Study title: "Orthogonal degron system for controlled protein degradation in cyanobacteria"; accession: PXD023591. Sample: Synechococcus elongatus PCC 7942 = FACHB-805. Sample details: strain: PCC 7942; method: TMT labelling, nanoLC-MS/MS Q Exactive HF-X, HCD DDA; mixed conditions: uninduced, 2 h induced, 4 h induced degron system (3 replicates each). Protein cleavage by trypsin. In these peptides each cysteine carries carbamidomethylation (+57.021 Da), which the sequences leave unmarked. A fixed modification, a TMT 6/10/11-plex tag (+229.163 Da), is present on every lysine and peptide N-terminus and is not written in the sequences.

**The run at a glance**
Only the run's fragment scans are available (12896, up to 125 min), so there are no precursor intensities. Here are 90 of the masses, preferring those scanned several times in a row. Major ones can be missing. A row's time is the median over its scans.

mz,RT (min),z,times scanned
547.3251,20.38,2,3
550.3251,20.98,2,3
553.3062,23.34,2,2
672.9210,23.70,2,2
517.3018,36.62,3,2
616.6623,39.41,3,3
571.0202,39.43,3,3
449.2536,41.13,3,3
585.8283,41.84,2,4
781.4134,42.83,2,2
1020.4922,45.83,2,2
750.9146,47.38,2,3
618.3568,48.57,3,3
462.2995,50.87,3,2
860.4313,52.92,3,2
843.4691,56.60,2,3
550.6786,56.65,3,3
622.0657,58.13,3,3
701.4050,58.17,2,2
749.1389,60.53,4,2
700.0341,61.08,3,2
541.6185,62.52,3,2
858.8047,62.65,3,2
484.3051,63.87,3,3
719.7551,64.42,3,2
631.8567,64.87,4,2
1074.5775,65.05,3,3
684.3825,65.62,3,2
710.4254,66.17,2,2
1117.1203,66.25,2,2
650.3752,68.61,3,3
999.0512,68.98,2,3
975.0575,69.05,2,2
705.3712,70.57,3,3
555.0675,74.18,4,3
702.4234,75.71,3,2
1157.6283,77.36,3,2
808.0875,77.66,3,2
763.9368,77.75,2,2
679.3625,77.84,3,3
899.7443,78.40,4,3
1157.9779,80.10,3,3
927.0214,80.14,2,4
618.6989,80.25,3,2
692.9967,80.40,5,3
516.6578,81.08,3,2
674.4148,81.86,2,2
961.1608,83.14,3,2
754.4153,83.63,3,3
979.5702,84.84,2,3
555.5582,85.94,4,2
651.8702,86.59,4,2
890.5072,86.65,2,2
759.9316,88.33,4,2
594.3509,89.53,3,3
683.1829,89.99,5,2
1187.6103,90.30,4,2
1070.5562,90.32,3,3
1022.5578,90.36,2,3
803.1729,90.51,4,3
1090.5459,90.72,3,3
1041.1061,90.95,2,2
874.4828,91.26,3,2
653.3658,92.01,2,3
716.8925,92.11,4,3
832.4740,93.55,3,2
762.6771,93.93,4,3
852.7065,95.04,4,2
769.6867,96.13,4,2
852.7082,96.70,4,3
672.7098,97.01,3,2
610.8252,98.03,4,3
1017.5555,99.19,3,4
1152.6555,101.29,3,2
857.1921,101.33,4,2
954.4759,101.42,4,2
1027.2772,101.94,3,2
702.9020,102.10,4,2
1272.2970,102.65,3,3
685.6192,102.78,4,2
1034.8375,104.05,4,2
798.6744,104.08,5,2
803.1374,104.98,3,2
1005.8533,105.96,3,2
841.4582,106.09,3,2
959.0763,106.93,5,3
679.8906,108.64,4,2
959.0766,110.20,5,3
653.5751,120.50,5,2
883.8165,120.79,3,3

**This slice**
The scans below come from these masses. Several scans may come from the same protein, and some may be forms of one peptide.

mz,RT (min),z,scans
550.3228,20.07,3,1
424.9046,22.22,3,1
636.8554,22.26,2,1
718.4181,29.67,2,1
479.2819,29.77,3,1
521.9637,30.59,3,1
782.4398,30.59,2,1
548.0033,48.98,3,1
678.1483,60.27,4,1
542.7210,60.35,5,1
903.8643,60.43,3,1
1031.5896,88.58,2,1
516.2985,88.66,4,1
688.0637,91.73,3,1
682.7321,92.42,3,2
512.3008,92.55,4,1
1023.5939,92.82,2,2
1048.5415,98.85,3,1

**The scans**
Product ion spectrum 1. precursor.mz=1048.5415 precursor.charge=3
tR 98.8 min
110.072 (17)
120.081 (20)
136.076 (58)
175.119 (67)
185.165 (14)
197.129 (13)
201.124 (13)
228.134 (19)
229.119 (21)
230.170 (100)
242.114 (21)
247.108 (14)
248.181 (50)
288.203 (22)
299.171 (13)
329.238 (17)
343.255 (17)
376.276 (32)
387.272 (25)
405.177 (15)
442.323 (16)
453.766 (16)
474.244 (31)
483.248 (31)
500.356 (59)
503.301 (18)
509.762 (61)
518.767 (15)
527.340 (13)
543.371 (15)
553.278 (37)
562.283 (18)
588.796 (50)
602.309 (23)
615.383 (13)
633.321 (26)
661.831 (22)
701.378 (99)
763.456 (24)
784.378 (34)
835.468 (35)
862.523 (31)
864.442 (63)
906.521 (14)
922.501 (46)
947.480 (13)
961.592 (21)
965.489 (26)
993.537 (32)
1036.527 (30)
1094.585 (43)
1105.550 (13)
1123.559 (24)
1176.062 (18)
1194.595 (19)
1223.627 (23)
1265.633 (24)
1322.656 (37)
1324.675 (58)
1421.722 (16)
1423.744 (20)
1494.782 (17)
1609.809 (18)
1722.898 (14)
Possible sequences:
#1 SNNGVYTASAAGVIDAVTETASGYDIVIR, very high
Ion assignments:
110.072 (17) <?>
120.081 (20) <?>
136.076 (58) <immonium Y>
175.119 (67) <y1>
185.165 (14) <?>
197.129 (13) <?>
201.124 (13) <internal VT>
228.134 (19) <internal AGV>
229.119 (21) <internal ID>
230.170 (100) <cleaved tag>
242.114 (21) <?>
247.108 (14) <?>
248.181 (50) <?>
288.203 (22) <y2>
299.171 (13) <internal AAGV>
329.238 (17) <?>
343.255 (17) <?>
376.276 (32) <?>
387.272 (25) <y3>
405.177 (15) <?>
442.323 (16) <?>
453.766 (16) <?>
474.244 (31) <?>
483.248 (31) <?>
500.356 (59) <y4>
503.301 (18) <?>
509.762 (61) <?>
518.767 (15) <?>
527.340 (13) <?>
543.371 (15) <?>
553.278 (37) <?>
562.283 (18) <?>
588.796 (50) <?>
602.309 (23) <b4>
615.383 (13) <y5>
633.321 (26) <?>
661.831 (22) <?>
701.378 (99) <b5>
763.456 (24) <?>
784.378 (34) <?>
835.468 (35) <y7>
862.523 (31) <?>
864.442 (63) <b6>
906.521 (14) <?>
922.501 (46) <y8>
947.480 (13) <b7-H2O>
961.592 (21) <?>
965.489 (26) <b7>
993.537 (32) <y9>
1036.527 (30) <b8>
1094.585 (43) <y10>
1105.550 (13) <b9-H2O>
1123.559 (24) <b9>
1176.062 (18) <?>
1194.595 (19) <b10>
1223.627 (23) <y11>
1265.633 (24) <b11>
1322.656 (37) <b12>
1324.675 (58) <y12>
1421.722 (16) <b13>
1423.744 (20) <y13>
1494.782 (17) <y14>
1609.809 (18) <y15>
1722.898 (14) <y16>

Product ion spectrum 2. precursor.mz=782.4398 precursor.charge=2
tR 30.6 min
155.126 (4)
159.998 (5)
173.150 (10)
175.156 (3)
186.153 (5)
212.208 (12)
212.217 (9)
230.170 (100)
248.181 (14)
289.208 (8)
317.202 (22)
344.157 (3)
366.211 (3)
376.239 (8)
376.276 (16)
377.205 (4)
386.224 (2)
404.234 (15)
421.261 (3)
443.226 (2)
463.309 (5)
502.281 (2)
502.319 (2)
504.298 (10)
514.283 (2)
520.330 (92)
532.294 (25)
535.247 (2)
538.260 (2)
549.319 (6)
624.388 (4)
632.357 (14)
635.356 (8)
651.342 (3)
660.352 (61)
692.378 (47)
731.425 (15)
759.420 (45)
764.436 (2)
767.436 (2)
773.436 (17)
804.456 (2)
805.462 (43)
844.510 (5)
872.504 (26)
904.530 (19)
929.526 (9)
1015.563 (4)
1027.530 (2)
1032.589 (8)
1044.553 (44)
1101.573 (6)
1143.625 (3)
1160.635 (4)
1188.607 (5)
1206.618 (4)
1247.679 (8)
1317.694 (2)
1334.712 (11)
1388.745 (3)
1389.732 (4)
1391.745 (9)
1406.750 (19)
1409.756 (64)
Possible sequences:
#1 SSQQVLGDGSK, very high
Ion assignments:
155.126 (4) <?>
159.998 (5) <?>
173.150 (10) <?>
175.156 (3) <?>
186.153 (5) <?>
212.208 (12) <?>
212.217 (9) <?>
230.170 (100) <cleaved tag>
248.181 (14) <?>
289.208 (8) <a1>
317.202 (22) <b1>
344.157 (3) <internal SQQ>
366.211 (3) <?>
376.239 (8) <a2>
376.276 (16) <y1>
377.205 (4) <?>
386.224 (2) <b2-H2O>
404.234 (15) <b2>
421.261 (3) <?>
443.226 (2) <internal SQQV>
463.309 (5) <y2>
502.281 (2) <?>
502.319 (2) <y3-H2O>
504.298 (10) <a3>
514.283 (2) <b3-H2O>
520.330 (92) <y3>
532.294 (25) <b3>
535.247 (2) <?>
538.260 (2) <?>
549.319 (6) <?>
624.388 (4) <?>
632.357 (14) <a4>
635.356 (8) <y4>
651.342 (3) <?>
660.352 (61) <b4>
692.378 (47) <y5>
731.425 (15) <a5>
759.420 (45) <b5>
764.436 (2) <?>
767.436 (2) <?>
773.436 (17) <p-H2O²⁺>
804.456 (2) <?>
805.462 (43) <y6>
844.510 (5) <a6>
872.504 (26) <b6>
904.530 (19) <y7>
929.526 (9) <b7>
1015.563 (4) <y8-NH3>
1027.530 (2) <b8-NH3>
1032.589 (8) <y8>
1044.553 (44) <b8>
1101.573 (6) <b9>
1143.625 (3) <y9-NH3>
1160.635 (4) <?>
1188.607 (5) <b10>
1206.618 (4) <?>
1247.679 (8) <y10>
1317.694 (2) <?>
1334.712 (11) <?>
1388.745 (3) <?>
1389.732 (4) <?>
1391.745 (9) <?>
1406.750 (19) <?>
1409.756 (64) <?>

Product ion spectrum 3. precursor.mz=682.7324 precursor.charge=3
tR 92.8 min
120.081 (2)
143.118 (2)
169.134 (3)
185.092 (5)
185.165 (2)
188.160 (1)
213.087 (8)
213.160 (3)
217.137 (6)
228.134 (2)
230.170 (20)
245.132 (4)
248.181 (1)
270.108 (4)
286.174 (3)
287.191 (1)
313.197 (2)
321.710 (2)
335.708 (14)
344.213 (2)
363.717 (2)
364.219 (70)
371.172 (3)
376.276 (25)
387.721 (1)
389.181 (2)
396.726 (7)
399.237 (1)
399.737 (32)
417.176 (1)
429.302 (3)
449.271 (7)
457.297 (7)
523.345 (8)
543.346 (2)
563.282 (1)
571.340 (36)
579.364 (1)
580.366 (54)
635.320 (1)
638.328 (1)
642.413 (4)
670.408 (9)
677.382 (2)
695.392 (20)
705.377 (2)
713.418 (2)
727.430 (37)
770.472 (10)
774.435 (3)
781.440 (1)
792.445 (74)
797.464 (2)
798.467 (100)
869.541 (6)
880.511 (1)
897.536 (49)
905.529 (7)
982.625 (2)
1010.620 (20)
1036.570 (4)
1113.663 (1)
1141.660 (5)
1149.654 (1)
Possible sequences:
#1 GGLNVGAVLMLPDGFK, very high
Ion assignments:
120.081 (2) <immonium F>
143.118 (2) <?>
169.134 (3) <?>
185.092 (5) <internal PD-CO>
185.165 (2) <internal VL-CO>
188.160 (1) <?>
213.087 (8) <internal PD>
213.160 (3) <internal VL>
217.137 (6) <internal LM-CO>
228.134 (2) <internal LN>
230.170 (20) <cleaved tag>
245.132 (4) <internal LM>
248.181 (1) <?>
270.108 (4) <internal PDG>
286.174 (3) <?>
287.191 (1) <b1>
313.197 (2) <?>
321.710 (2) <?>
335.708 (14) <?>
344.213 (2) <b2>
363.717 (2) <?>
364.219 (70) <?>
371.172 (3) <?>
376.276 (25) <y1>
387.721 (1) <y5-H2O²⁺>
389.181 (2) <?>
396.726 (7) <y5²⁺>
399.237 (1) <?>
399.737 (32) <?>
417.176 (1) <internal PDGF>
429.302 (3) <a3>
449.271 (7) <?>
457.297 (7) <b3>
523.345 (8) <y2>
543.346 (2) <a4>
563.282 (1) <?>
571.340 (36) <b4>
579.364 (1) <?>
580.366 (54) <y3>
635.320 (1) <?>
638.328 (1) <?>
642.413 (4) <a5>
670.408 (9) <b5>
677.382 (2) <y4-H2O>
695.392 (20) <y4>
705.377 (2) <?>
713.418 (2) <?>
727.430 (37) <b6>
770.472 (10) <a7>
774.435 (3) <y5-H2O>
781.440 (1) <b7-NH3>
792.445 (74) <y5>
797.464 (2) <?>
798.467 (100) <b7>
869.541 (6) <a8>
880.511 (1) <y15²⁺>
897.536 (49) <b8>
905.529 (7) <y6>
982.625 (2) <a9>
1010.620 (20) <b9>
1036.570 (4) <y7>
1113.663 (1) <a10>
1141.660 (5) <b10>
1149.654 (1) <y8>

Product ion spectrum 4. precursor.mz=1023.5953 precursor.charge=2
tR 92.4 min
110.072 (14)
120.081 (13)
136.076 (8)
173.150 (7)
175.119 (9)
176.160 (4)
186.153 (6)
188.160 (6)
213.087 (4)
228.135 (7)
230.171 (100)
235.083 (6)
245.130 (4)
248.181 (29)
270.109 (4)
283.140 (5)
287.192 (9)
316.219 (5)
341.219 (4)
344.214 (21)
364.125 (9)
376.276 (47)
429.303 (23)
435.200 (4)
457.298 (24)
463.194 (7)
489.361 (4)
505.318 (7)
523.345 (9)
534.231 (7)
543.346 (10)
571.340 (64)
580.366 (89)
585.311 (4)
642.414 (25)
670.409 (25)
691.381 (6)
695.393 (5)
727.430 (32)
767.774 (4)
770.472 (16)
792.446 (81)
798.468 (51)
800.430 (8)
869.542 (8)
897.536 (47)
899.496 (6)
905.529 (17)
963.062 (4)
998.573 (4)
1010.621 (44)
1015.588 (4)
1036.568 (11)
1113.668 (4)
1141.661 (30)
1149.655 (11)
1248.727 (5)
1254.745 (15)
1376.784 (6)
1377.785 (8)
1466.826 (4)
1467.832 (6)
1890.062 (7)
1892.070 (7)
The same neutral mass as scan 3, at another charge and at about the same time. Shared peaks include that scan's y1, y2, y3, y4, y5, y6, y7 and y8.
Possible sequences:
#1 GGLNVGAVLMLPDGFK, very high
Ion assignments:
110.072 (14) <?>
120.081 (13) <immonium F>
136.076 (8) <?>
173.150 (7) <?>
175.119 (9) <?>
176.160 (4) <?>
186.153 (6) <?>
188.160 (6) <?>
213.087 (4) <internal PD>
228.135 (7) <internal LN>
230.171 (100) <cleaved tag>
235.083 (6) <?>
245.130 (4) <internal LM>
248.181 (29) <?>
270.109 (4) <internal PDG>
283.140 (5) <?>
287.192 (9) <b1>
316.219 (5) <a2>
341.219 (4) <internal GAVL>
344.214 (21) <b2>
364.125 (9) <?>
376.276 (47) <y1>
429.303 (23) <a3>
435.200 (4) <?>
457.298 (24) <b3>
463.194 (7) <?>
489.361 (4) <?>
505.318 (7) <?>
523.345 (9) <y2>
534.231 (7) <?>
543.346 (10) <a4>
571.340 (64) <b4>
580.366 (89) <y3>
585.311 (4) <?>
642.414 (25) <a5>
670.409 (25) <b5>
691.381 (6) <?>
695.393 (5) <y4>
727.430 (32) <b6>
767.774 (4) <?>
770.472 (16) <a7>
792.446 (81) <y5>
798.468 (51) <b7>
800.430 (8) <?>
869.542 (8) <a8>
897.536 (47) <b8>
899.496 (6) <?>
905.529 (17) <y6>
963.062 (4) <?>
998.573 (4) <?>
1010.621 (44) <b9>
1015.588 (4) <?>
1036.568 (11) <y7>
1113.668 (4) <a10>
1141.661 (30) <b10>
1149.655 (11) <y8>
1248.727 (5) <y9>
1254.745 (15) <b11>
1376.784 (6) <y11>
1377.785 (8) <y11 M+1>
1466.826 (4) <b13>
1467.832 (6) <b13 M+1>
1890.062 (7) <?>
1892.070 (7) <?>

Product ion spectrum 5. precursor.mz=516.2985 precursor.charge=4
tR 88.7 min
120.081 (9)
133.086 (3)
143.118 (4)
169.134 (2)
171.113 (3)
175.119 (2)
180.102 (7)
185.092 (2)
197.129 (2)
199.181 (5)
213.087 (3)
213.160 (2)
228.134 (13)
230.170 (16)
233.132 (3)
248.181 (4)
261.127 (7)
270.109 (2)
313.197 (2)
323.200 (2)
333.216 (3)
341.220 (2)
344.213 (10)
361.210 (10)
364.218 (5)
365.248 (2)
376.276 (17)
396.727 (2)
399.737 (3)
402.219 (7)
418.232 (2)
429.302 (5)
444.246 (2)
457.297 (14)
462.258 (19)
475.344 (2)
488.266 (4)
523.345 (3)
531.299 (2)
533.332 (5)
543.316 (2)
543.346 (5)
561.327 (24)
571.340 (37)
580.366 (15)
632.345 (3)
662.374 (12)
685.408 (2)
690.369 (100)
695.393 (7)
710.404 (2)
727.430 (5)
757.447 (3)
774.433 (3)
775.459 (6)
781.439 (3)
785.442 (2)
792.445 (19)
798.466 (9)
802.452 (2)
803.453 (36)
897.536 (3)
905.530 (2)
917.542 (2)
Against scan 4, this peptide measures about 15.99 Da heavier. The peaks in common include that scan's b7, b8, y1, y2, y3, y4, y5 and y6.
Possible sequences:
#1 GGLNVGAVLM(ox)LPDGFK, very high
Ion assignments:
120.081 (9) <immonium F>
133.086 (3) <?>
143.118 (4) <?>
169.134 (2) <?>
171.113 (3) <?>
175.119 (2) <?>
180.102 (7) <?>
185.092 (2) <?>
197.129 (2) <?>
199.181 (5) <?>
213.087 (3) <?>
213.160 (2) <?>
228.134 (13) <internal VGA>
230.170 (16) <cleaved tag>
233.132 (3) <?>
248.181 (4) <?>
261.127 (7) <?>
270.109 (2) <internal PDG>
313.197 (2) <?>
323.200 (2) <?>
333.216 (3) <?>
341.220 (2) <internal GAVL>
344.213 (10) <b2>
361.210 (10) <?>
364.218 (5) <?>
365.248 (2) <?>
376.276 (17) <y1>
396.727 (2) <y5²⁺>
399.737 (3) <?>
402.219 (7) <?>
418.232 (2) <?>
429.302 (5) <a3>
444.246 (2) <?>
457.297 (14) <b3>
462.258 (19) <?>
475.344 (2) <?>
488.266 (4) <?>
523.345 (3) <y2>
531.299 (2) <?>
533.332 (5) <?>
543.316 (2) <?>
543.346 (5) <a4>
561.327 (24) <?>
571.340 (37) <b4>
580.366 (15) <y3>
632.345 (3) <?>
662.374 (12) <?>
685.408 (2) <?>
690.369 (100) <?>
695.393 (7) <y4>
710.404 (2) <b6-NH3>
727.430 (5) <b6>
757.447 (3) <?>
774.433 (3) <y5-H2O>
775.459 (6) <?>
781.439 (3) <b7-NH3>
785.442 (2) <?>
792.445 (19) <y5>
798.466 (9) <b7>
802.452 (2) <?>
803.453 (36) <y13²⁺>
897.536 (3) <b8>
905.530 (2) <y6>
917.542 (2) <?>

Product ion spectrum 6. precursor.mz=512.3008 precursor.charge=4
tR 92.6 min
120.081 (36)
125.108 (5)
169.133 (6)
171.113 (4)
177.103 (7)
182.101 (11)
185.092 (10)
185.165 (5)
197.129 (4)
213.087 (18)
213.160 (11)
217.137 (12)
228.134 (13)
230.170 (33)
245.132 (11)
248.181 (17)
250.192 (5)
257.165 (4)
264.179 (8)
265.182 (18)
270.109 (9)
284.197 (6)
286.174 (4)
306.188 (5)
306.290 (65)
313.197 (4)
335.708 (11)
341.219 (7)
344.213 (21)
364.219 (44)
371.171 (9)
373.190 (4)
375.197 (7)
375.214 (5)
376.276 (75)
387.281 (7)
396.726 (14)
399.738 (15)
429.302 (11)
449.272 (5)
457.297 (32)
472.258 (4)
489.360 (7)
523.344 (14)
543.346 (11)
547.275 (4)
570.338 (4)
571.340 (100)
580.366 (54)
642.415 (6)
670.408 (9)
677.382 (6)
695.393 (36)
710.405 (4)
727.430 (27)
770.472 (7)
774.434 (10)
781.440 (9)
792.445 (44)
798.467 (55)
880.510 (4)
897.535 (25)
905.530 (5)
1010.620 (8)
Same neutral mass as scan 3, in a different charge state and at about the same time. The peaks in common include that scan's y1, y2, y3, y4, y5, y5²⁺, y6 and y15²⁺.
Possible sequences:
#1 GGLNVGAVLMLPDGFK, very high
Ion assignments:
120.081 (36) <immonium F>
125.108 (5) <?>
169.133 (6) <?>
171.113 (4) <internal GL>
177.103 (7) <?>
182.101 (11) <?>
185.092 (10) <internal PD-CO>
185.165 (5) <internal VL-CO>
197.129 (4) <?>
213.087 (18) <internal PD>
213.160 (11) <internal VL>
217.137 (12) <internal LM-CO>
228.134 (13) <internal LN>
230.170 (33) <cleaved tag>
245.132 (11) <internal LM>
248.181 (17) <?>
250.192 (5) <?>
257.165 (4) <?>
264.179 (8) <?>
265.182 (18) <?>
270.109 (9) <internal PDG>
284.197 (6) <internal AVL>
286.174 (4) <?>
306.188 (5) <?>
306.290 (65) <?>
313.197 (4) <?>
335.708 (11) <?>
341.219 (7) <internal GAVL>
344.213 (21) <b2>
364.219 (44) <?>
371.171 (9) <?>
373.190 (4) <?>
375.197 (7) <?>
375.214 (5) <?>
376.276 (75) <y1>
387.281 (7) <?>
396.726 (14) <y5²⁺>
399.738 (15) <?>
429.302 (11) <a3>
449.272 (5) <?>
457.297 (32) <b3>
472.258 (4) <?>
489.360 (7) <?>
523.344 (14) <y2>
543.346 (11) <a4>
547.275 (4) <?>
570.338 (4) <?>
571.340 (100) <b4>
580.366 (54) <y3>
642.415 (6) <a5>
670.408 (9) <b5>
677.382 (6) <y4-H2O>
695.393 (36) <y4>
710.405 (4) <b6-NH3>
727.430 (27) <b6>
770.472 (7) <a7>
774.434 (10) <y5-H2O>
781.440 (9) <b7-NH3>
792.445 (44) <y5>
798.467 (55) <b7>
880.510 (4) <y15²⁺>
897.535 (25) <b8>
905.530 (5) <y6>
1010.620 (8) <b9>

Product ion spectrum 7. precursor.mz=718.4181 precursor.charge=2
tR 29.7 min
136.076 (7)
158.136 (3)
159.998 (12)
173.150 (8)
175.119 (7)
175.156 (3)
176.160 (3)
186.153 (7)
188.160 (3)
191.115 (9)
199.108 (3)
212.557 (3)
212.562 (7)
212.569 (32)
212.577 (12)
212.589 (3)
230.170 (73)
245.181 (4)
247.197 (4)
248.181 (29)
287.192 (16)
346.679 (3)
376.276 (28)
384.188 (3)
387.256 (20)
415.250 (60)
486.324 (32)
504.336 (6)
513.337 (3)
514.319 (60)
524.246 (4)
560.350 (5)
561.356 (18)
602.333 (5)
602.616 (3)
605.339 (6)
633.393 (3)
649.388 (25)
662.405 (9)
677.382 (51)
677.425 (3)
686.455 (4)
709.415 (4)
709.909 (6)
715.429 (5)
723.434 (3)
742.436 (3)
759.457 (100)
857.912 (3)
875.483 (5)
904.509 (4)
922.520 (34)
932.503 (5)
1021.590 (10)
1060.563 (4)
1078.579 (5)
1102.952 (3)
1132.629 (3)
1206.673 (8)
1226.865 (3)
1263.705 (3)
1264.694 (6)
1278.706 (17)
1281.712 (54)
Possible sequences:
#1 GQVYPTGQK, very high
Ion assignments:
136.076 (7) <immonium Y>
158.136 (3) <?>
159.998 (12) <?>
173.150 (8) <?>
175.119 (7) <?>
175.156 (3) <?>
176.160 (3) <?>
186.153 (7) <?>
188.160 (3) <?>
191.115 (9) <?>
199.108 (3) <internal PT>
212.557 (3) <?>
212.562 (7) <?>
212.569 (32) <?>
212.577 (12) <?>
212.589 (3) <?>
230.170 (73) <cleaved tag>
245.181 (4) <?>
247.197 (4) <?>
248.181 (29) <?>
287.192 (16) <b1>
346.679 (3) <?>
376.276 (28) <y1>
384.188 (3) <internal PTGQ>
387.256 (20) <a2>
415.250 (60) <b2>
486.324 (32) <a3>
504.336 (6) <y2>
513.337 (3) <?>
514.319 (60) <b3>
524.246 (4) <?>
560.350 (5) <?>
561.356 (18) <y3>
602.333 (5) <?>
602.616 (3) <?>
605.339 (6) <?>
633.393 (3) <?>
649.388 (25) <a4>
662.405 (9) <y4>
677.382 (51) <b4>
677.425 (3) <?>
686.455 (4) <?>
709.415 (4) <p-H2O²⁺>
709.909 (6) <p-NH3²⁺>
715.429 (5) <?>
723.434 (3) <?>
742.436 (3) <y5-NH3>
759.457 (100) <y5>
857.912 (3) <?>
875.483 (5) <b6>
904.509 (4) <y6-H2O>
922.520 (34) <y6>
932.503 (5) <b7>
1021.590 (10) <y7>
1060.563 (4) <b8>
1078.579 (5) <?>
1102.952 (3) <?>
1132.629 (3) <y8-NH3>
1206.673 (8) <?>
1226.865 (3) <?>
1263.705 (3) <?>
1264.694 (6) <?>
1278.706 (17) <?>
1281.712 (54) <?>

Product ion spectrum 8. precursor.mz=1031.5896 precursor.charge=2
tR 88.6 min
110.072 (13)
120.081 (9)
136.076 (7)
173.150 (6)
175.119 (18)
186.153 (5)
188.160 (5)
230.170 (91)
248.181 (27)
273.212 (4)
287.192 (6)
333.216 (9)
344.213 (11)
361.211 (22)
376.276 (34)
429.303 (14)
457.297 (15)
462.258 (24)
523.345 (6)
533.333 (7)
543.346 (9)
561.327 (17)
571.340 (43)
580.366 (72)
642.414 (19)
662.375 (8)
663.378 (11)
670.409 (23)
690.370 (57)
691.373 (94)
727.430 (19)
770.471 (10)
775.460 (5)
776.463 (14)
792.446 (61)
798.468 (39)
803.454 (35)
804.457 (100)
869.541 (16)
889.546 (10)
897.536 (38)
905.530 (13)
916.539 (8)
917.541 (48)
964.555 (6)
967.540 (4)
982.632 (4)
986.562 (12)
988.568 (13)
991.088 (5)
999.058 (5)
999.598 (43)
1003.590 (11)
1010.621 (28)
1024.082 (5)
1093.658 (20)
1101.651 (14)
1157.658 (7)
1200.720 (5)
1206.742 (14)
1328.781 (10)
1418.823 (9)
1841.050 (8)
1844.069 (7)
The same neutral mass as scan 5, in a different charge state and at about the same time. Recurring here: scan 5's b7, b8, y1, y2, y3, y5, y6 and y13²⁺.
Possible sequences:
#1 GGLNVGAVLM(ox)LPDGFK, very high
Ion assignments:
110.072 (13) <?>
120.081 (9) <immonium F>
136.076 (7) <?>
173.150 (6) <?>
175.119 (18) <?>
186.153 (5) <?>
188.160 (5) <?>
230.170 (91) <cleaved tag>
248.181 (27) <?>
273.212 (4) <?>
287.192 (6) <b1>
333.216 (9) <?>
344.213 (11) <b2>
361.211 (22) <?>
376.276 (34) <y1>
429.303 (14) <a3>
457.297 (15) <b3>
462.258 (24) <?>
523.345 (6) <y2>
533.333 (7) <?>
543.346 (9) <a4>
561.327 (17) <?>
571.340 (43) <b4>
580.366 (72) <y3>
642.414 (19) <a5>
662.375 (8) <?>
663.378 (11) <?>
670.409 (23) <b5>
690.370 (57) <?>
691.373 (94) <?>
727.430 (19) <b6>
770.471 (10) <a7>
775.460 (5) <?>
776.463 (14) <?>
792.446 (61) <y5>
798.468 (39) <b7>
803.454 (35) <y13²⁺>
804.457 (100) <?>
869.541 (16) <a8>
889.546 (10) <?>
897.536 (38) <b8>
905.530 (13) <y6>
916.539 (8) <?>
917.541 (48) <?>
964.555 (6) <?>
967.540 (4) <?>
982.632 (4) <a9>
986.562 (12) <?>
988.568 (13) <y7-CH4SO>
991.088 (5) <?>
999.058 (5) <?>
999.598 (43) <p-CH4SO²⁺>
1003.590 (11) <?>
1010.621 (28) <b9>
1024.082 (5) <?>
1093.658 (20) <b10-CH4SO>
1101.651 (14) <y8-CH4SO>
1157.658 (7) <b10>
1200.720 (5) <y9-CH4SO>
1206.742 (14) <b11-CH4SO>
1328.781 (10) <y11-CH4SO>
1418.823 (9) <b13-CH4SO>
1841.050 (8) <?>
1844.069 (7) <?>

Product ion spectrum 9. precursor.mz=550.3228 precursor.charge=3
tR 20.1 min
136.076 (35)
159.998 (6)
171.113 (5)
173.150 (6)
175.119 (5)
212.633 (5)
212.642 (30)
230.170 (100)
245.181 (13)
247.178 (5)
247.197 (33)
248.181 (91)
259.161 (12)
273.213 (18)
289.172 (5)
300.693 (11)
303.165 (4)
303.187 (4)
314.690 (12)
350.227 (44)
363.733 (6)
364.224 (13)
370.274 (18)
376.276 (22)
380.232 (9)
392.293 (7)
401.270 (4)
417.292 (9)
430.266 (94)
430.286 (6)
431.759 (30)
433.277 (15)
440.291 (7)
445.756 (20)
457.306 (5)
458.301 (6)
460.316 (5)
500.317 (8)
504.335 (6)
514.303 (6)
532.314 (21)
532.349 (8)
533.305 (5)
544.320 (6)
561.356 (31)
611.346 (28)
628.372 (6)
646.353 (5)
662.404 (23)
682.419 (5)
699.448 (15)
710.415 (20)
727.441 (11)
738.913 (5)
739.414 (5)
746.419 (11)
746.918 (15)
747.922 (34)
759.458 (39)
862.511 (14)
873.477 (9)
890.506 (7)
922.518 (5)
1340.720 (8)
Against scan 7, the neutral mass is about 213.12 Da heavier. The peaks in common include that scan's y1, y2, y3, y4, y5 and y6. Moved by the same mass: that scan's b1 to 500.317 (b3 here), b2 to 628.372 (b4 here), b3 to 727.441 (b5 here), b4 to 890.506 (b6 here).
Possible sequences:
#1 GRGQVYPTGQK, very high
Ion assignments:
136.076 (35) <immonium Y>
159.998 (6) <?>
171.113 (5) <?>
173.150 (6) <?>
175.119 (5) <?>
212.633 (5) <?>
212.642 (30) <?>
230.170 (100) <cleaved tag>
245.181 (13) <?>
247.178 (5) <?>
247.197 (33) <?>
248.181 (91) <?>
259.161 (12) <?>
273.213 (18) <?>
289.172 (5) <?>
300.693 (11) <?>
303.165 (4) <?>
303.187 (4) <?>
314.690 (12) <b4²⁺>
350.227 (44) <?>
363.733 (6) <?>
364.224 (13) <b5²⁺>
370.274 (18) <?>
376.276 (22) <y1>
380.232 (9) <y5²⁺>
392.293 (7) <?>
401.270 (4) <?>
417.292 (9) <?>
430.266 (94) <?>
430.286 (6) <?>
431.759 (30) <?>
433.277 (15) <?>
440.291 (7) <?>
445.756 (20) <b6²⁺>
457.306 (5) <?>
458.301 (6) <?>
460.316 (5) <?>
500.317 (8) <b3>
504.335 (6) <y2>
514.303 (6) <?>
532.314 (21) <?>
532.349 (8) <?>
533.305 (5) <?>
544.320 (6) <p-H2O³⁺>
561.356 (31) <y3>
611.346 (28) <b4-NH3>
628.372 (6) <b4>
646.353 (5) <?>
662.404 (23) <y4>
682.419 (5) <?>
699.448 (15) <a5>
710.415 (20) <b5-NH3>
727.441 (11) <b5>
738.913 (5) <?>
739.414 (5) <?>
746.419 (11) <?>
746.918 (15) <?>
747.922 (34) <?>
759.458 (39) <y5>
862.511 (14) <a6>
873.477 (9) <b6-NH3>
890.506 (7) <b6>
922.518 (5) <y6>
1340.720 (8) <?>

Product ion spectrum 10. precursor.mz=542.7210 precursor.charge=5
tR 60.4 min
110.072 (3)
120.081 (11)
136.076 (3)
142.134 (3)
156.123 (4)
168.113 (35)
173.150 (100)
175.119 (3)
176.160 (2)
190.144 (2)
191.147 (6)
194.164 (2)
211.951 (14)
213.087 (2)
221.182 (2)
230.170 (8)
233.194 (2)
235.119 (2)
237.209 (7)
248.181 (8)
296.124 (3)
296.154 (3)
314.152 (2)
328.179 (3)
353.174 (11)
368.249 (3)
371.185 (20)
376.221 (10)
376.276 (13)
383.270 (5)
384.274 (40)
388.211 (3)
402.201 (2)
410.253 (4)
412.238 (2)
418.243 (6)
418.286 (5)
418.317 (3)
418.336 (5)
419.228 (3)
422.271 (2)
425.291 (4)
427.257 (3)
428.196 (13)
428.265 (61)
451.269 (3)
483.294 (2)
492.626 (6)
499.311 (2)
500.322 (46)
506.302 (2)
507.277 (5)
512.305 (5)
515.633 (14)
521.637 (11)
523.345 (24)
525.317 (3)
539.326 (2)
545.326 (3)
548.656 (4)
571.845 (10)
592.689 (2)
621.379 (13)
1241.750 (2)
Possible sequences:
#1 KPTEVEVPHSVLPDTVFK, high
Ion assignments:
110.072 (3) <immonium H>
120.081 (11) <immonium F>
136.076 (3) <?>
142.134 (3) <?>
156.123 (4) <?>
168.113 (35) <?>
173.150 (100) <?>
175.119 (3) <?>
176.160 (2) <?>
190.144 (2) <?>
191.147 (6) <?>
194.164 (2) <?>
211.951 (14) <?>
213.087 (2) <?>
221.182 (2) <?>
230.170 (8) <cleaved tag>
233.194 (2) <?>
235.119 (2) <?>
237.209 (7) <?>
248.181 (8) <?>
296.124 (3) <?>
296.154 (3) <?>
314.152 (2) <?>
328.179 (3) <?>
353.174 (11) <?>
368.249 (3) <?>
371.185 (20) <?>
376.221 (10) <?>
376.276 (13) <y1>
383.270 (5) <?>
384.274 (40) <?>
388.211 (3) <?>
402.201 (2) <?>
410.253 (4) <?>
412.238 (2) <?>
418.243 (6) <?>
418.286 (5) <?>
418.317 (3) <?>
418.336 (5) <?>
419.228 (3) <?>
422.271 (2) <?>
425.291 (4) <?>
427.257 (3) <?>
428.196 (13) <?>
428.265 (61) <?>
451.269 (3) <?>
483.294 (2) <?>
492.626 (6) <b9³⁺>
499.311 (2) <?>
500.322 (46) <?>
506.302 (2) <?>
507.277 (5) <?>
512.305 (5) <?>
515.633 (14) <?>
521.637 (11) <b10³⁺>
523.345 (24) <y2>
525.317 (3) <?>
539.326 (2) <?>
545.326 (3) <?>
548.656 (4) <?>
571.845 (10) <b6²⁺>
592.689 (2) <?>
621.379 (13) <b7²⁺>
1241.750 (2) <b7>

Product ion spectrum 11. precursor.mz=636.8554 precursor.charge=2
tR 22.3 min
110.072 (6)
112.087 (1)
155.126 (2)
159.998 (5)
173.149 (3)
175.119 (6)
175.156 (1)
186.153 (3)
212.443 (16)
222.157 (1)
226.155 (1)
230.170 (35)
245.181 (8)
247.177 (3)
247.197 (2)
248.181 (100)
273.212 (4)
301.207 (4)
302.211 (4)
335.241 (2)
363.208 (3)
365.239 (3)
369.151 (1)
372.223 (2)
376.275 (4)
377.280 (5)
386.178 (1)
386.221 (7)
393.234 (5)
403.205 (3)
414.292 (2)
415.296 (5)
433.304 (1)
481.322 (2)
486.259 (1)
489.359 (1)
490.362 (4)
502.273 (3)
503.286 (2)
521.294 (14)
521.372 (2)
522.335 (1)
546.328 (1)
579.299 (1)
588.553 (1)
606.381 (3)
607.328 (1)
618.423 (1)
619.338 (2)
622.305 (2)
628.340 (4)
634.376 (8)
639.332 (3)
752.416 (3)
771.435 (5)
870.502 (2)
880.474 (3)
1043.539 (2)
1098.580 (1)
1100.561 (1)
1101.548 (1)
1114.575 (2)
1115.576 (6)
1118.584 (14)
Possible sequences:
#1 YQIHVGGNR, very high
Ion assignments:
110.072 (6) <immonium H>
112.087 (1) <immonium R-NH3>
155.126 (2) <?>
159.998 (5) <?>
173.149 (3) <?>
175.119 (6) <y1>
175.156 (1) <?>
186.153 (3) <?>
212.443 (16) <?>
222.157 (1) <?>
226.155 (1) <?>
230.170 (35) <cleaved tag>
245.181 (8) <?>
247.177 (3) <?>
247.197 (2) <?>
248.181 (100) <?>
273.212 (4) <?>
301.207 (4) <?>
302.211 (4) <?>
335.241 (2) <?>
363.208 (3) <?>
365.239 (3) <a1>
369.151 (1) <?>
372.223 (2) <?>
376.275 (4) <?>
377.280 (5) <?>
386.178 (1) <y4-NH3>
386.221 (7) <b4²⁺>
393.234 (5) <b1>
403.205 (3) <y4>
414.292 (2) <?>
415.296 (5) <?>
433.304 (1) <?>
481.322 (2) <?>
486.259 (1) <?>
489.359 (1) <?>
490.362 (4) <?>
502.273 (3) <y5>
503.286 (2) <b2-H2O>
521.294 (14) <b2>
521.372 (2) <?>
522.335 (1) <?>
546.328 (1) <?>
579.299 (1) <?>
588.553 (1) <?>
606.381 (3) <a3>
607.328 (1) <?>
618.423 (1) <?>
619.338 (2) <?>
622.305 (2) <y6-NH3>
628.340 (4) <p-NH3²⁺>
634.376 (8) <b3>
639.332 (3) <y6>
752.416 (3) <y7>
771.435 (5) <b4>
870.502 (2) <b5>
880.474 (3) <y8>
1043.539 (2) <?>
1098.580 (1) <b8>
1100.561 (1) <?>
1101.548 (1) <?>
1114.575 (2) <?>
1115.576 (6) <?>
1118.584 (14) <?>

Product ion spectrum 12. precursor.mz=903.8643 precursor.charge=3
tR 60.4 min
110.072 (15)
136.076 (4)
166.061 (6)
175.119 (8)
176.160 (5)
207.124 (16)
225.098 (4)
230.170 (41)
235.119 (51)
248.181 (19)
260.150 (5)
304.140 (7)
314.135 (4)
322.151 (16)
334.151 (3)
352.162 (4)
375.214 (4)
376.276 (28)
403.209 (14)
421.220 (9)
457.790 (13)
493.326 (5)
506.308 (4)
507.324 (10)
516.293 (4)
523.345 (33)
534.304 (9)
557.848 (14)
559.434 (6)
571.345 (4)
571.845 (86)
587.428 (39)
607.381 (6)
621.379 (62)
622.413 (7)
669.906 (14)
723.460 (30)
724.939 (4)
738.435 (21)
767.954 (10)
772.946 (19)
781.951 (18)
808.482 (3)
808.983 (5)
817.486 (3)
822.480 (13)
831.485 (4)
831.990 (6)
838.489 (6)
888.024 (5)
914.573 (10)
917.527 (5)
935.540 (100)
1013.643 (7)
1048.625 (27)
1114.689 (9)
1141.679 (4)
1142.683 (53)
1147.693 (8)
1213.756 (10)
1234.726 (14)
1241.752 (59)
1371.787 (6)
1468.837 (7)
Same neutral mass as scan 10, at another charge and at about the same time. Shared peaks include scan 10's b6²⁺, b7, b7²⁺, y1 and y2.
Possible sequences:
#1 KPTEVEVPHSVLPDTVFK, very high
Ion assignments:
110.072 (15) <immonium H>
136.076 (4) <?>
166.061 (6) <?>
175.119 (8) <?>
176.160 (5) <?>
207.124 (16) <internal PH-CO>
225.098 (4) <internal HS>
230.170 (41) <cleaved tag>
235.119 (51) <internal PH>
248.181 (19) <?>
260.150 (5) <?>
304.140 (7) <internal PHS-H2O>
314.135 (4) <internal PDT>
322.151 (16) <internal PHS>
334.151 (3) <?>
352.162 (4) <?>
375.214 (4) <?>
376.276 (28) <y1>
403.209 (14) <?>
421.220 (9) <internal VPHS>
457.790 (13) <b4²⁺>
493.326 (5) <?>
506.308 (4) <?>
507.324 (10) <b5²⁺>
516.293 (4) <?>
523.345 (33) <y2>
534.304 (9) <internal PHSVL>
557.848 (14) <?>
559.434 (6) <a1>
571.345 (4) <?>
571.845 (86) <b6²⁺>
587.428 (39) <b1>
607.381 (6) <?>
621.379 (62) <b7²⁺>
622.413 (7) <y3>
669.906 (14) <b8²⁺>
723.460 (30) <y4>
724.939 (4) <?>
738.435 (21) <b9²⁺>
767.954 (10) <?>
772.946 (19) <b10-H2O²⁺>
781.951 (18) <b10²⁺>
808.482 (3) <?>
808.983 (5) <?>
817.486 (3) <?>
822.480 (13) <b11-H2O²⁺>
831.485 (4) <b11²⁺>
831.990 (6) <b11²⁺ M+1>
838.489 (6) <y5>
888.024 (5) <b12²⁺>
914.573 (10) <b4>
917.527 (5) <y6-H2O>
935.540 (100) <y6>
1013.643 (7) <b5>
1048.625 (27) <y7>
1114.689 (9) <a6>
1141.679 (4) <?>
1142.683 (53) <b6>
1147.693 (8) <y8>
1213.756 (10) <a7>
1234.726 (14) <y9>
1241.752 (59) <b7>
1371.787 (6) <y10>
1468.837 (7) <y11>

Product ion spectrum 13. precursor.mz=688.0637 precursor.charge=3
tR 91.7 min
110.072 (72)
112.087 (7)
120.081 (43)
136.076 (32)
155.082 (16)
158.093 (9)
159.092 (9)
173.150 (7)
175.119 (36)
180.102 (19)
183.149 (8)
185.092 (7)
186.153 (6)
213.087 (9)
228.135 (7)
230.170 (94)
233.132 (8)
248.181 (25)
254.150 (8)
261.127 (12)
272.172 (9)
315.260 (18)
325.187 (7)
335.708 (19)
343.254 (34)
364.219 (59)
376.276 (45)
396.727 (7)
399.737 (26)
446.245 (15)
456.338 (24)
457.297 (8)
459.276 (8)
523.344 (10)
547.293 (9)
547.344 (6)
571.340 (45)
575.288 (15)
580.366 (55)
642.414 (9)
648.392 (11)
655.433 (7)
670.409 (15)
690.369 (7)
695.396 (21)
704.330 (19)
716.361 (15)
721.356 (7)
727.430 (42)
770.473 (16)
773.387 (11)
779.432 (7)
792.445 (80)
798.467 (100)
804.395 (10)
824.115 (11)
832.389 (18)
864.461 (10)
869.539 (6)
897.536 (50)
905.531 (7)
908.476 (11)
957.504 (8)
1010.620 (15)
Same neutral mass as scan 5, at another charge, but 3 min later. Shared peaks include scan 5's b8, y1, y2, y3, y4, y5, y5²⁺ and y6.
Possible sequences:
#1 GGLNVGAVLM(ox)LPDGFK, very high
Ion assignments:
110.072 (72) <?>
112.087 (7) <?>
120.081 (43) <immonium F>
136.076 (32) <?>
155.082 (16) <?>
158.093 (9) <?>
159.092 (9) <?>
173.150 (7) <?>
175.119 (36) <?>
180.102 (19) <?>
183.149 (8) <?>
185.092 (7) <?>
186.153 (6) <?>
213.087 (9) <?>
228.135 (7) <internal VGA>
230.170 (94) <cleaved tag>
233.132 (8) <?>
248.181 (25) <?>
254.150 (8) <?>
261.127 (12) <?>
272.172 (9) <?>
315.260 (18) <?>
325.187 (7) <?>
335.708 (19) <?>
343.254 (34) <?>
364.219 (59) <?>
376.276 (45) <y1>
396.727 (7) <y5²⁺>
399.737 (26) <?>
446.245 (15) <?>
456.338 (24) <?>
457.297 (8) <b3>
459.276 (8) <?>
523.344 (10) <y2>
547.293 (9) <?>
547.344 (6) <?>
571.340 (45) <b4>
575.288 (15) <?>
580.366 (55) <y3>
642.414 (9) <a5>
648.392 (11) <?>
655.433 (7) <?>
670.409 (15) <b5>
690.369 (7) <?>
695.396 (21) <y4>
704.330 (19) <?>
716.361 (15) <?>
721.356 (7) <?>
727.430 (42) <b6>
770.473 (16) <a7>
773.387 (11) <?>
779.432 (7) <?>
792.445 (80) <y5>
798.467 (100) <b7>
804.395 (10) <?>
824.115 (11) <?>
832.389 (18) <?>
864.461 (10) <?>
869.539 (6) <a8>
897.536 (50) <b8>
905.531 (7) <y6>
908.476 (11) <?>
957.504 (8) <?>
1010.620 (15) <b9>

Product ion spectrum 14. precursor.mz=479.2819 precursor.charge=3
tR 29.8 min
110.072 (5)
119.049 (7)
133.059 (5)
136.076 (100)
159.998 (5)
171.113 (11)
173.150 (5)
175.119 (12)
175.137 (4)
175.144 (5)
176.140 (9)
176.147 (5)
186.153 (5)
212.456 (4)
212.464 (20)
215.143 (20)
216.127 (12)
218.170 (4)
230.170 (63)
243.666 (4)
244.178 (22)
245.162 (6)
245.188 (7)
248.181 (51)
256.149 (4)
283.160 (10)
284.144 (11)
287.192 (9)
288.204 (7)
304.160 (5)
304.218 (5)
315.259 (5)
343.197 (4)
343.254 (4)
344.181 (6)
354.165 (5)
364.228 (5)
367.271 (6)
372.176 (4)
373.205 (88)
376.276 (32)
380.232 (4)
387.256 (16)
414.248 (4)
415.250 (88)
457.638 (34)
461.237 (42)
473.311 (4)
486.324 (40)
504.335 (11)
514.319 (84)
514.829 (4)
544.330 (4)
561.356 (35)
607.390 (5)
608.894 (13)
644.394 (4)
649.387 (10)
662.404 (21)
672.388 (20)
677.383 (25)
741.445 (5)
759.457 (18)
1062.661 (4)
The same neutral mass as scan 7, in a different charge state and at about the same time. The peaks in common include scan 7's b2, b3, b4, y1, y2, y3, y4 and y5.
Possible sequences:
#1 GQVYPTGQK, very high
Ion assignments:
110.072 (5) <?>
119.049 (7) <?>
133.059 (5) <?>
136.076 (100) <immonium Y>
159.998 (5) <?>
171.113 (11) <?>
173.150 (5) <?>
175.119 (12) <?>
175.137 (4) <?>
175.144 (5) <?>
176.140 (9) <?>
176.147 (5) <?>
186.153 (5) <?>
212.456 (4) <?>
212.464 (20) <?>
215.143 (20) <?>
216.127 (12) <?>
218.170 (4) <?>
230.170 (63) <cleaved tag>
243.666 (4) <?>
244.178 (22) <?>
245.162 (6) <?>
245.188 (7) <?>
248.181 (51) <?>
256.149 (4) <?>
283.160 (10) <?>
284.144 (11) <?>
287.192 (9) <b1>
288.204 (7) <?>
304.160 (5) <?>
304.218 (5) <?>
315.259 (5) <?>
343.197 (4) <?>
343.254 (4) <?>
344.181 (6) <?>
354.165 (5) <?>
364.228 (5) <?>
367.271 (6) <?>
372.176 (4) <?>
373.205 (88) <?>
376.276 (32) <y1>
380.232 (4) <y5²⁺>
387.256 (16) <a2>
414.248 (4) <?>
415.250 (88) <b2>
457.638 (34) <?>
461.237 (42) <internal VYPT>
473.311 (4) <?>
486.324 (40) <a3>
504.335 (11) <y2>
514.319 (84) <b3>
514.829 (4) <?>
544.330 (4) <y3-NH3>
561.356 (35) <y3>
607.390 (5) <?>
608.894 (13) <?>
644.394 (4) <y4-H2O>
649.387 (10) <a4>
662.404 (21) <y4>
672.388 (20) <?>
677.383 (25) <b4>
741.445 (5) <y5-H2O>
759.457 (18) <y5>
1062.661 (4) <?>

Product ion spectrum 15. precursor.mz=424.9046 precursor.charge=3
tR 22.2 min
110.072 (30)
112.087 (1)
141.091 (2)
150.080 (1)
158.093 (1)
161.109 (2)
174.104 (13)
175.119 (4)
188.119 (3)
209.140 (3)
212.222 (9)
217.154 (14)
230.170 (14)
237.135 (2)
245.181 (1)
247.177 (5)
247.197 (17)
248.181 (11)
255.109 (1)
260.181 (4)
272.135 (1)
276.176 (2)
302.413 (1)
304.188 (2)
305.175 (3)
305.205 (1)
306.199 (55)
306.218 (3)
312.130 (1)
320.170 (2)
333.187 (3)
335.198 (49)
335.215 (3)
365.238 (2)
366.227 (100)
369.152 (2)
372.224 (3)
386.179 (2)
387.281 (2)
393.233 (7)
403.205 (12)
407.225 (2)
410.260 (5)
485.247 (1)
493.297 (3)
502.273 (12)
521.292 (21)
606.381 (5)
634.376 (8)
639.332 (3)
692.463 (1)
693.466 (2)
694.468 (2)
The same neutral mass as scan 11, at another charge and at about the same time. Shared peaks include that scan's b1, b2, b3, y1, y4, y5 and y6.
Possible sequences:
#1 YQIHVGGNR, very high
Ion assignments:
110.072 (30) <immonium H>
112.087 (1) <immonium R-NH3>
141.091 (2) <?>
150.080 (1) <?>
158.093 (1) <y1-NH3>
161.109 (2) <?>
174.104 (13) <?>
175.119 (4) <y1>
188.119 (3) <?>
209.140 (3) <?>
212.222 (9) <?>
217.154 (14) <?>
230.170 (14) <cleaved tag>
237.135 (2) <?>
245.181 (1) <?>
247.177 (5) <?>
247.197 (17) <?>
248.181 (11) <?>
255.109 (1) <?>
260.181 (4) <?>
272.135 (1) <y2-NH3>
276.176 (2) <?>
302.413 (1) <?>
304.188 (2) <?>
305.175 (3) <?>
305.205 (1) <?>
306.199 (55) <?>
306.218 (3) <?>
312.130 (1) <?>
320.170 (2) <y6²⁺>
333.187 (3) <?>
335.198 (49) <?>
335.215 (3) <?>
365.238 (2) <a1>
366.227 (100) <?>
369.152 (2) <?>
372.224 (3) <?>
386.179 (2) <y4-NH3>
387.281 (2) <?>
393.233 (7) <b1>
403.205 (12) <y4>
407.225 (2) <?>
410.260 (5) <?>
485.247 (1) <y5-NH3>
493.297 (3) <a2>
502.273 (12) <y5>
521.292 (21) <b2>
606.381 (5) <a3>
634.376 (8) <b3>
639.332 (3) <y6>
692.463 (1) <?>
693.466 (2) <?>
694.468 (2) <?>

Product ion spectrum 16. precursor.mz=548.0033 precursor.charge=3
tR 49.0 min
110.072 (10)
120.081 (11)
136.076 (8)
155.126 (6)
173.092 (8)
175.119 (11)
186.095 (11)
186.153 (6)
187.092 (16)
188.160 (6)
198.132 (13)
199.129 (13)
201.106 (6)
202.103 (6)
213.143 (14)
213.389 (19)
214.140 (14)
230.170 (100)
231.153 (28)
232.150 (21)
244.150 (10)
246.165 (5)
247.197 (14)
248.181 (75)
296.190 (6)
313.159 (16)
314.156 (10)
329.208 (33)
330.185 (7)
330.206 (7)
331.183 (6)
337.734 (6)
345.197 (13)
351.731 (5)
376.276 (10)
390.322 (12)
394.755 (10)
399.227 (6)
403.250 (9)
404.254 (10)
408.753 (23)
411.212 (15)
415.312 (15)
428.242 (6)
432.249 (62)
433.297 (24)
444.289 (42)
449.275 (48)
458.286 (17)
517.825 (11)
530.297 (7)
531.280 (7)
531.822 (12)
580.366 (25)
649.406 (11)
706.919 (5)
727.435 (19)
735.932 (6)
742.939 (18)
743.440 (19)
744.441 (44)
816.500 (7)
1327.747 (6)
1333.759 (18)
Possible sequences:
#1 DKNVFFGK, very high
Ion assignments:
110.072 (10) <?>
120.081 (11) <immonium F>
136.076 (8) <?>
155.126 (6) <?>
173.092 (8) <?>
175.119 (11) <?>
186.095 (11) <?>
186.153 (6) <?>
187.092 (16) <?>
188.160 (6) <?>
198.132 (13) <?>
199.129 (13) <?>
201.106 (6) <?>
202.103 (6) <?>
213.143 (14) <?>
213.389 (19) <?>
214.140 (14) <?>
230.170 (100) <cleaved tag>
231.153 (28) <?>
232.150 (21) <?>
244.150 (10) <?>
246.165 (5) <?>
247.197 (14) <?>
248.181 (75) <?>
296.190 (6) <?>
313.159 (16) <?>
314.156 (10) <?>
329.208 (33) <?>
330.185 (7) <?>
330.206 (7) <?>
331.183 (6) <?>
337.734 (6) <?>
345.197 (13) <b1>
351.731 (5) <b2²⁺>
376.276 (10) <y1>
390.322 (12) <?>
394.755 (10) <?>
399.227 (6) <?>
403.250 (9) <?>
404.254 (10) <?>
408.753 (23) <b3²⁺>
411.212 (15) <?>
415.312 (15) <?>
428.242 (6) <?>
432.249 (62) <?>
433.297 (24) <y2>
444.289 (42) <?>
449.275 (48) <?>
458.286 (17) <b4²⁺>
517.825 (11) <?>
530.297 (7) <?>
531.280 (7) <?>
531.822 (12) <b5²⁺>
580.366 (25) <y3>
649.406 (11) <y7²⁺>
706.919 (5) <?>
727.435 (19) <y4>
735.932 (6) <?>
742.939 (18) <?>
743.440 (19) <?>
744.441 (44) <?>
816.500 (7) <b3>
1327.747 (6) <?>
1333.759 (18) <?>

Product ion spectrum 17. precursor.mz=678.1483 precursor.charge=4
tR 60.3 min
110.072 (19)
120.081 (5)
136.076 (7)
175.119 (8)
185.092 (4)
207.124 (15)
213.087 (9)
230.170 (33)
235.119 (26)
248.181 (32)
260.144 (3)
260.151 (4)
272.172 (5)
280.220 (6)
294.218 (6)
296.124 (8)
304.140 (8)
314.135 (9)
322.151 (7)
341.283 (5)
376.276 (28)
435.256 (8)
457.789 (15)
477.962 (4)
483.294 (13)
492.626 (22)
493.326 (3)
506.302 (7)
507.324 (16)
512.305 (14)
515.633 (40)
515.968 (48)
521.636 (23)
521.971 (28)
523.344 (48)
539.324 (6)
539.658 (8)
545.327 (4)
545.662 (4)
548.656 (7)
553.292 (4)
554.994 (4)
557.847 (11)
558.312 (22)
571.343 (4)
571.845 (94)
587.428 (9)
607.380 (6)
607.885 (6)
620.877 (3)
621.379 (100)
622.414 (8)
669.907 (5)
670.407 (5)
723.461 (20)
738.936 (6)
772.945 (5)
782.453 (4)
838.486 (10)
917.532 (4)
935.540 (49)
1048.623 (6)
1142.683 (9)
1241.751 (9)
Same neutral mass as scan 10, in a different charge state and at about the same time. Shared peaks include that scan's b6²⁺, b7, b7²⁺, b9³⁺, b10³⁺, y1 and y2.
Possible sequences:
#1 KPTEVEVPHSVLPDTVFK, very high
Ion assignments:
110.072 (19) <immonium H>
120.081 (5) <immonium F>
136.076 (7) <?>
175.119 (8) <?>
185.092 (4) <internal PD-CO>
207.124 (15) <internal PH-CO>
213.087 (9) <internal PD>
230.170 (33) <cleaved tag>
235.119 (26) <internal PH>
248.181 (32) <?>
260.144 (3) <?>
260.151 (4) <?>
272.172 (5) <?>
280.220 (6) <?>
294.218 (6) <b1²⁺>
296.124 (8) <internal PDT-H2O>
304.140 (8) <internal PHS-H2O>
314.135 (9) <internal PDT>
322.151 (7) <internal PHS>
341.283 (5) <?>
376.276 (28) <y1>
435.256 (8) <?>
457.789 (15) <b4²⁺>
477.962 (4) <?>
483.294 (13) <?>
492.626 (22) <b9³⁺>
493.326 (3) <?>
506.302 (7) <?>
507.324 (16) <b5²⁺>
512.305 (14) <?>
515.633 (40) <?>
515.968 (48) <?>
521.636 (23) <b10³⁺>
521.971 (28) <b10³⁺ M+1>
523.344 (48) <y2>
539.324 (6) <?>
539.658 (8) <?>
545.327 (4) <?>
545.662 (4) <?>
548.656 (7) <?>
553.292 (4) <?>
554.994 (4) <?>
557.847 (11) <?>
558.312 (22) <?>
571.343 (4) <?>
571.845 (94) <b6²⁺>
587.428 (9) <b1>
607.380 (6) <?>
607.885 (6) <?>
620.877 (3) <?>
621.379 (100) <b7²⁺>
622.414 (8) <y3>
669.907 (5) <b8²⁺>
670.407 (5) <b8²⁺ M+1>
723.461 (20) <y4>
738.936 (6) <?>
772.945 (5) <b10-H2O²⁺>
782.453 (4) <?>
838.486 (10) <y5>
917.532 (4) <y6-H2O>
935.540 (49) <y6>
1048.623 (6) <y7>
1142.683 (9) <b6>
1241.751 (9) <b7>

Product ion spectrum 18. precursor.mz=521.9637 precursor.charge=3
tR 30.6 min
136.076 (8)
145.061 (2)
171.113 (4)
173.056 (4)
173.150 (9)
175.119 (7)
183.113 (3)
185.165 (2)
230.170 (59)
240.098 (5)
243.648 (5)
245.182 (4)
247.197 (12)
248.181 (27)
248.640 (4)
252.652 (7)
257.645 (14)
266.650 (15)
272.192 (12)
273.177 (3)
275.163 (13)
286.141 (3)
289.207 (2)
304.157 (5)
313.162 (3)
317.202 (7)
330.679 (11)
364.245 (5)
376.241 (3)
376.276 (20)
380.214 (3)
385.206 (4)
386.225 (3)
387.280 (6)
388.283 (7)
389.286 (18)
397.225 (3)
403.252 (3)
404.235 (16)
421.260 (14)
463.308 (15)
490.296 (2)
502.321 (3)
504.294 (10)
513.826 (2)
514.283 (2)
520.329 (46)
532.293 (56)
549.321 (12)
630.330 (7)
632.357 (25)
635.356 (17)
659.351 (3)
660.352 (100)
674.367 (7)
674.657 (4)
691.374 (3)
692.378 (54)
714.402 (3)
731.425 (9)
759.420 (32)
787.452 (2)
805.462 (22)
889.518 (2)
The same neutral mass as scan 2, in a different charge state and at about the same time. Shared peaks include that scan's b4, b5, y1, y2, y3, y4, y5 and y6.
Possible sequences:
#1 SSQQVLGDGSK, very high
Ion assignments:
136.076 (8) <?>
145.061 (2) <internal GS>
171.113 (4) <internal LG>
173.056 (4) <internal GD>
173.150 (9) <?>
175.119 (7) <?>
183.113 (3) <?>
185.165 (2) <?>
230.170 (59) <cleaved tag>
240.098 (5) <?>
243.648 (5) <?>
245.182 (4) <?>
247.197 (12) <?>
248.181 (27) <?>
248.640 (4) <?>
252.652 (7) <?>
257.645 (14) <?>
266.650 (15) <?>
272.192 (12) <?>
273.177 (3) <?>
275.163 (13) <?>
286.141 (3) <internal LGD>
289.207 (2) <a1>
304.157 (5) <?>
313.162 (3) <?>
317.202 (7) <b1>
330.679 (11) <?>
364.245 (5) <?>
376.241 (3) <a2>
376.276 (20) <y1>
380.214 (3) <?>
385.206 (4) <internal VLGD>
386.225 (3) <b2-H2O>
387.280 (6) <?>
388.283 (7) <?>
389.286 (18) <?>
397.225 (3) <?>
403.252 (3) <?>
404.235 (16) <b2>
421.260 (14) <?>
463.308 (15) <y2>
490.296 (2) <?>
502.321 (3) <y3-H2O>
504.294 (10) <a3>
513.826 (2) <?>
514.283 (2) <b3-H2O>
520.329 (46) <y3>
532.293 (56) <b3>
549.321 (12) <?>
630.330 (7) <?>
632.357 (25) <a4>
635.356 (17) <y4>
659.351 (3) <?>
660.352 (100) <b4>
674.367 (7) <y5-H2O>
674.657 (4) <?>
691.374 (3) <?>
692.378 (54) <y5>
714.402 (3) <?>
731.425 (9) <a5>
759.420 (32) <b5>
787.452 (2) <y6-H2O>
805.462 (22) <y6>
889.518 (2) <?>

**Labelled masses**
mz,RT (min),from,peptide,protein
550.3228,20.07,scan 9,GRGQVYPTGQK,petA
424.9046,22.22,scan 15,YQIHVGGNR,petA
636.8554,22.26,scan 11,YQIHVGGNR,petA
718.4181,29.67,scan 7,GQVYPTGQK,petA
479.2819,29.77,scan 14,GQVYPTGQK,petA
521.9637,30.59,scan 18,SSQQVLGDGSK,petA
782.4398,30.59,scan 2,SSQQVLGDGSK,petA
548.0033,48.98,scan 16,DKNVFFGK,petA
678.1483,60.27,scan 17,KPTEVEVPHSVLPDTVFK,petA
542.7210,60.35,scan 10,KPTEVEVPHSVLPDTVFK,petA
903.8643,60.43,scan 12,KPTEVEVPHSVLPDTVFK,petA
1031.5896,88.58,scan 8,GGLNVGAVLM(ox)LPDGFK,petA
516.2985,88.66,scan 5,GGLNVGAVLM(ox)LPDGFK,petA
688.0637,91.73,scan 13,GGLNVGAVLM(ox)LPDGFK,petA
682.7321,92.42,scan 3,GGLNVGAVLMLPDGFK,petA
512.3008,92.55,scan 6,GGLNVGAVLMLPDGFK,petA
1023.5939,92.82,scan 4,GGLNVGAVLMLPDGFK,petA
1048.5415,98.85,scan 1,SNNGVYTASAAGVIDAVTETASGYDIVIR,petA

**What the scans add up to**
- Scans 1, 2, 3, 4, 5, 6, 7, 8, 9, 10, 11, 12, 13, 14, 15, 16, 17 and 18: 8 peptides of Cytochrome f (petA, Q31NV8). These scans cover residues 70-87, 97-123 and 179-235 of its 324 residues.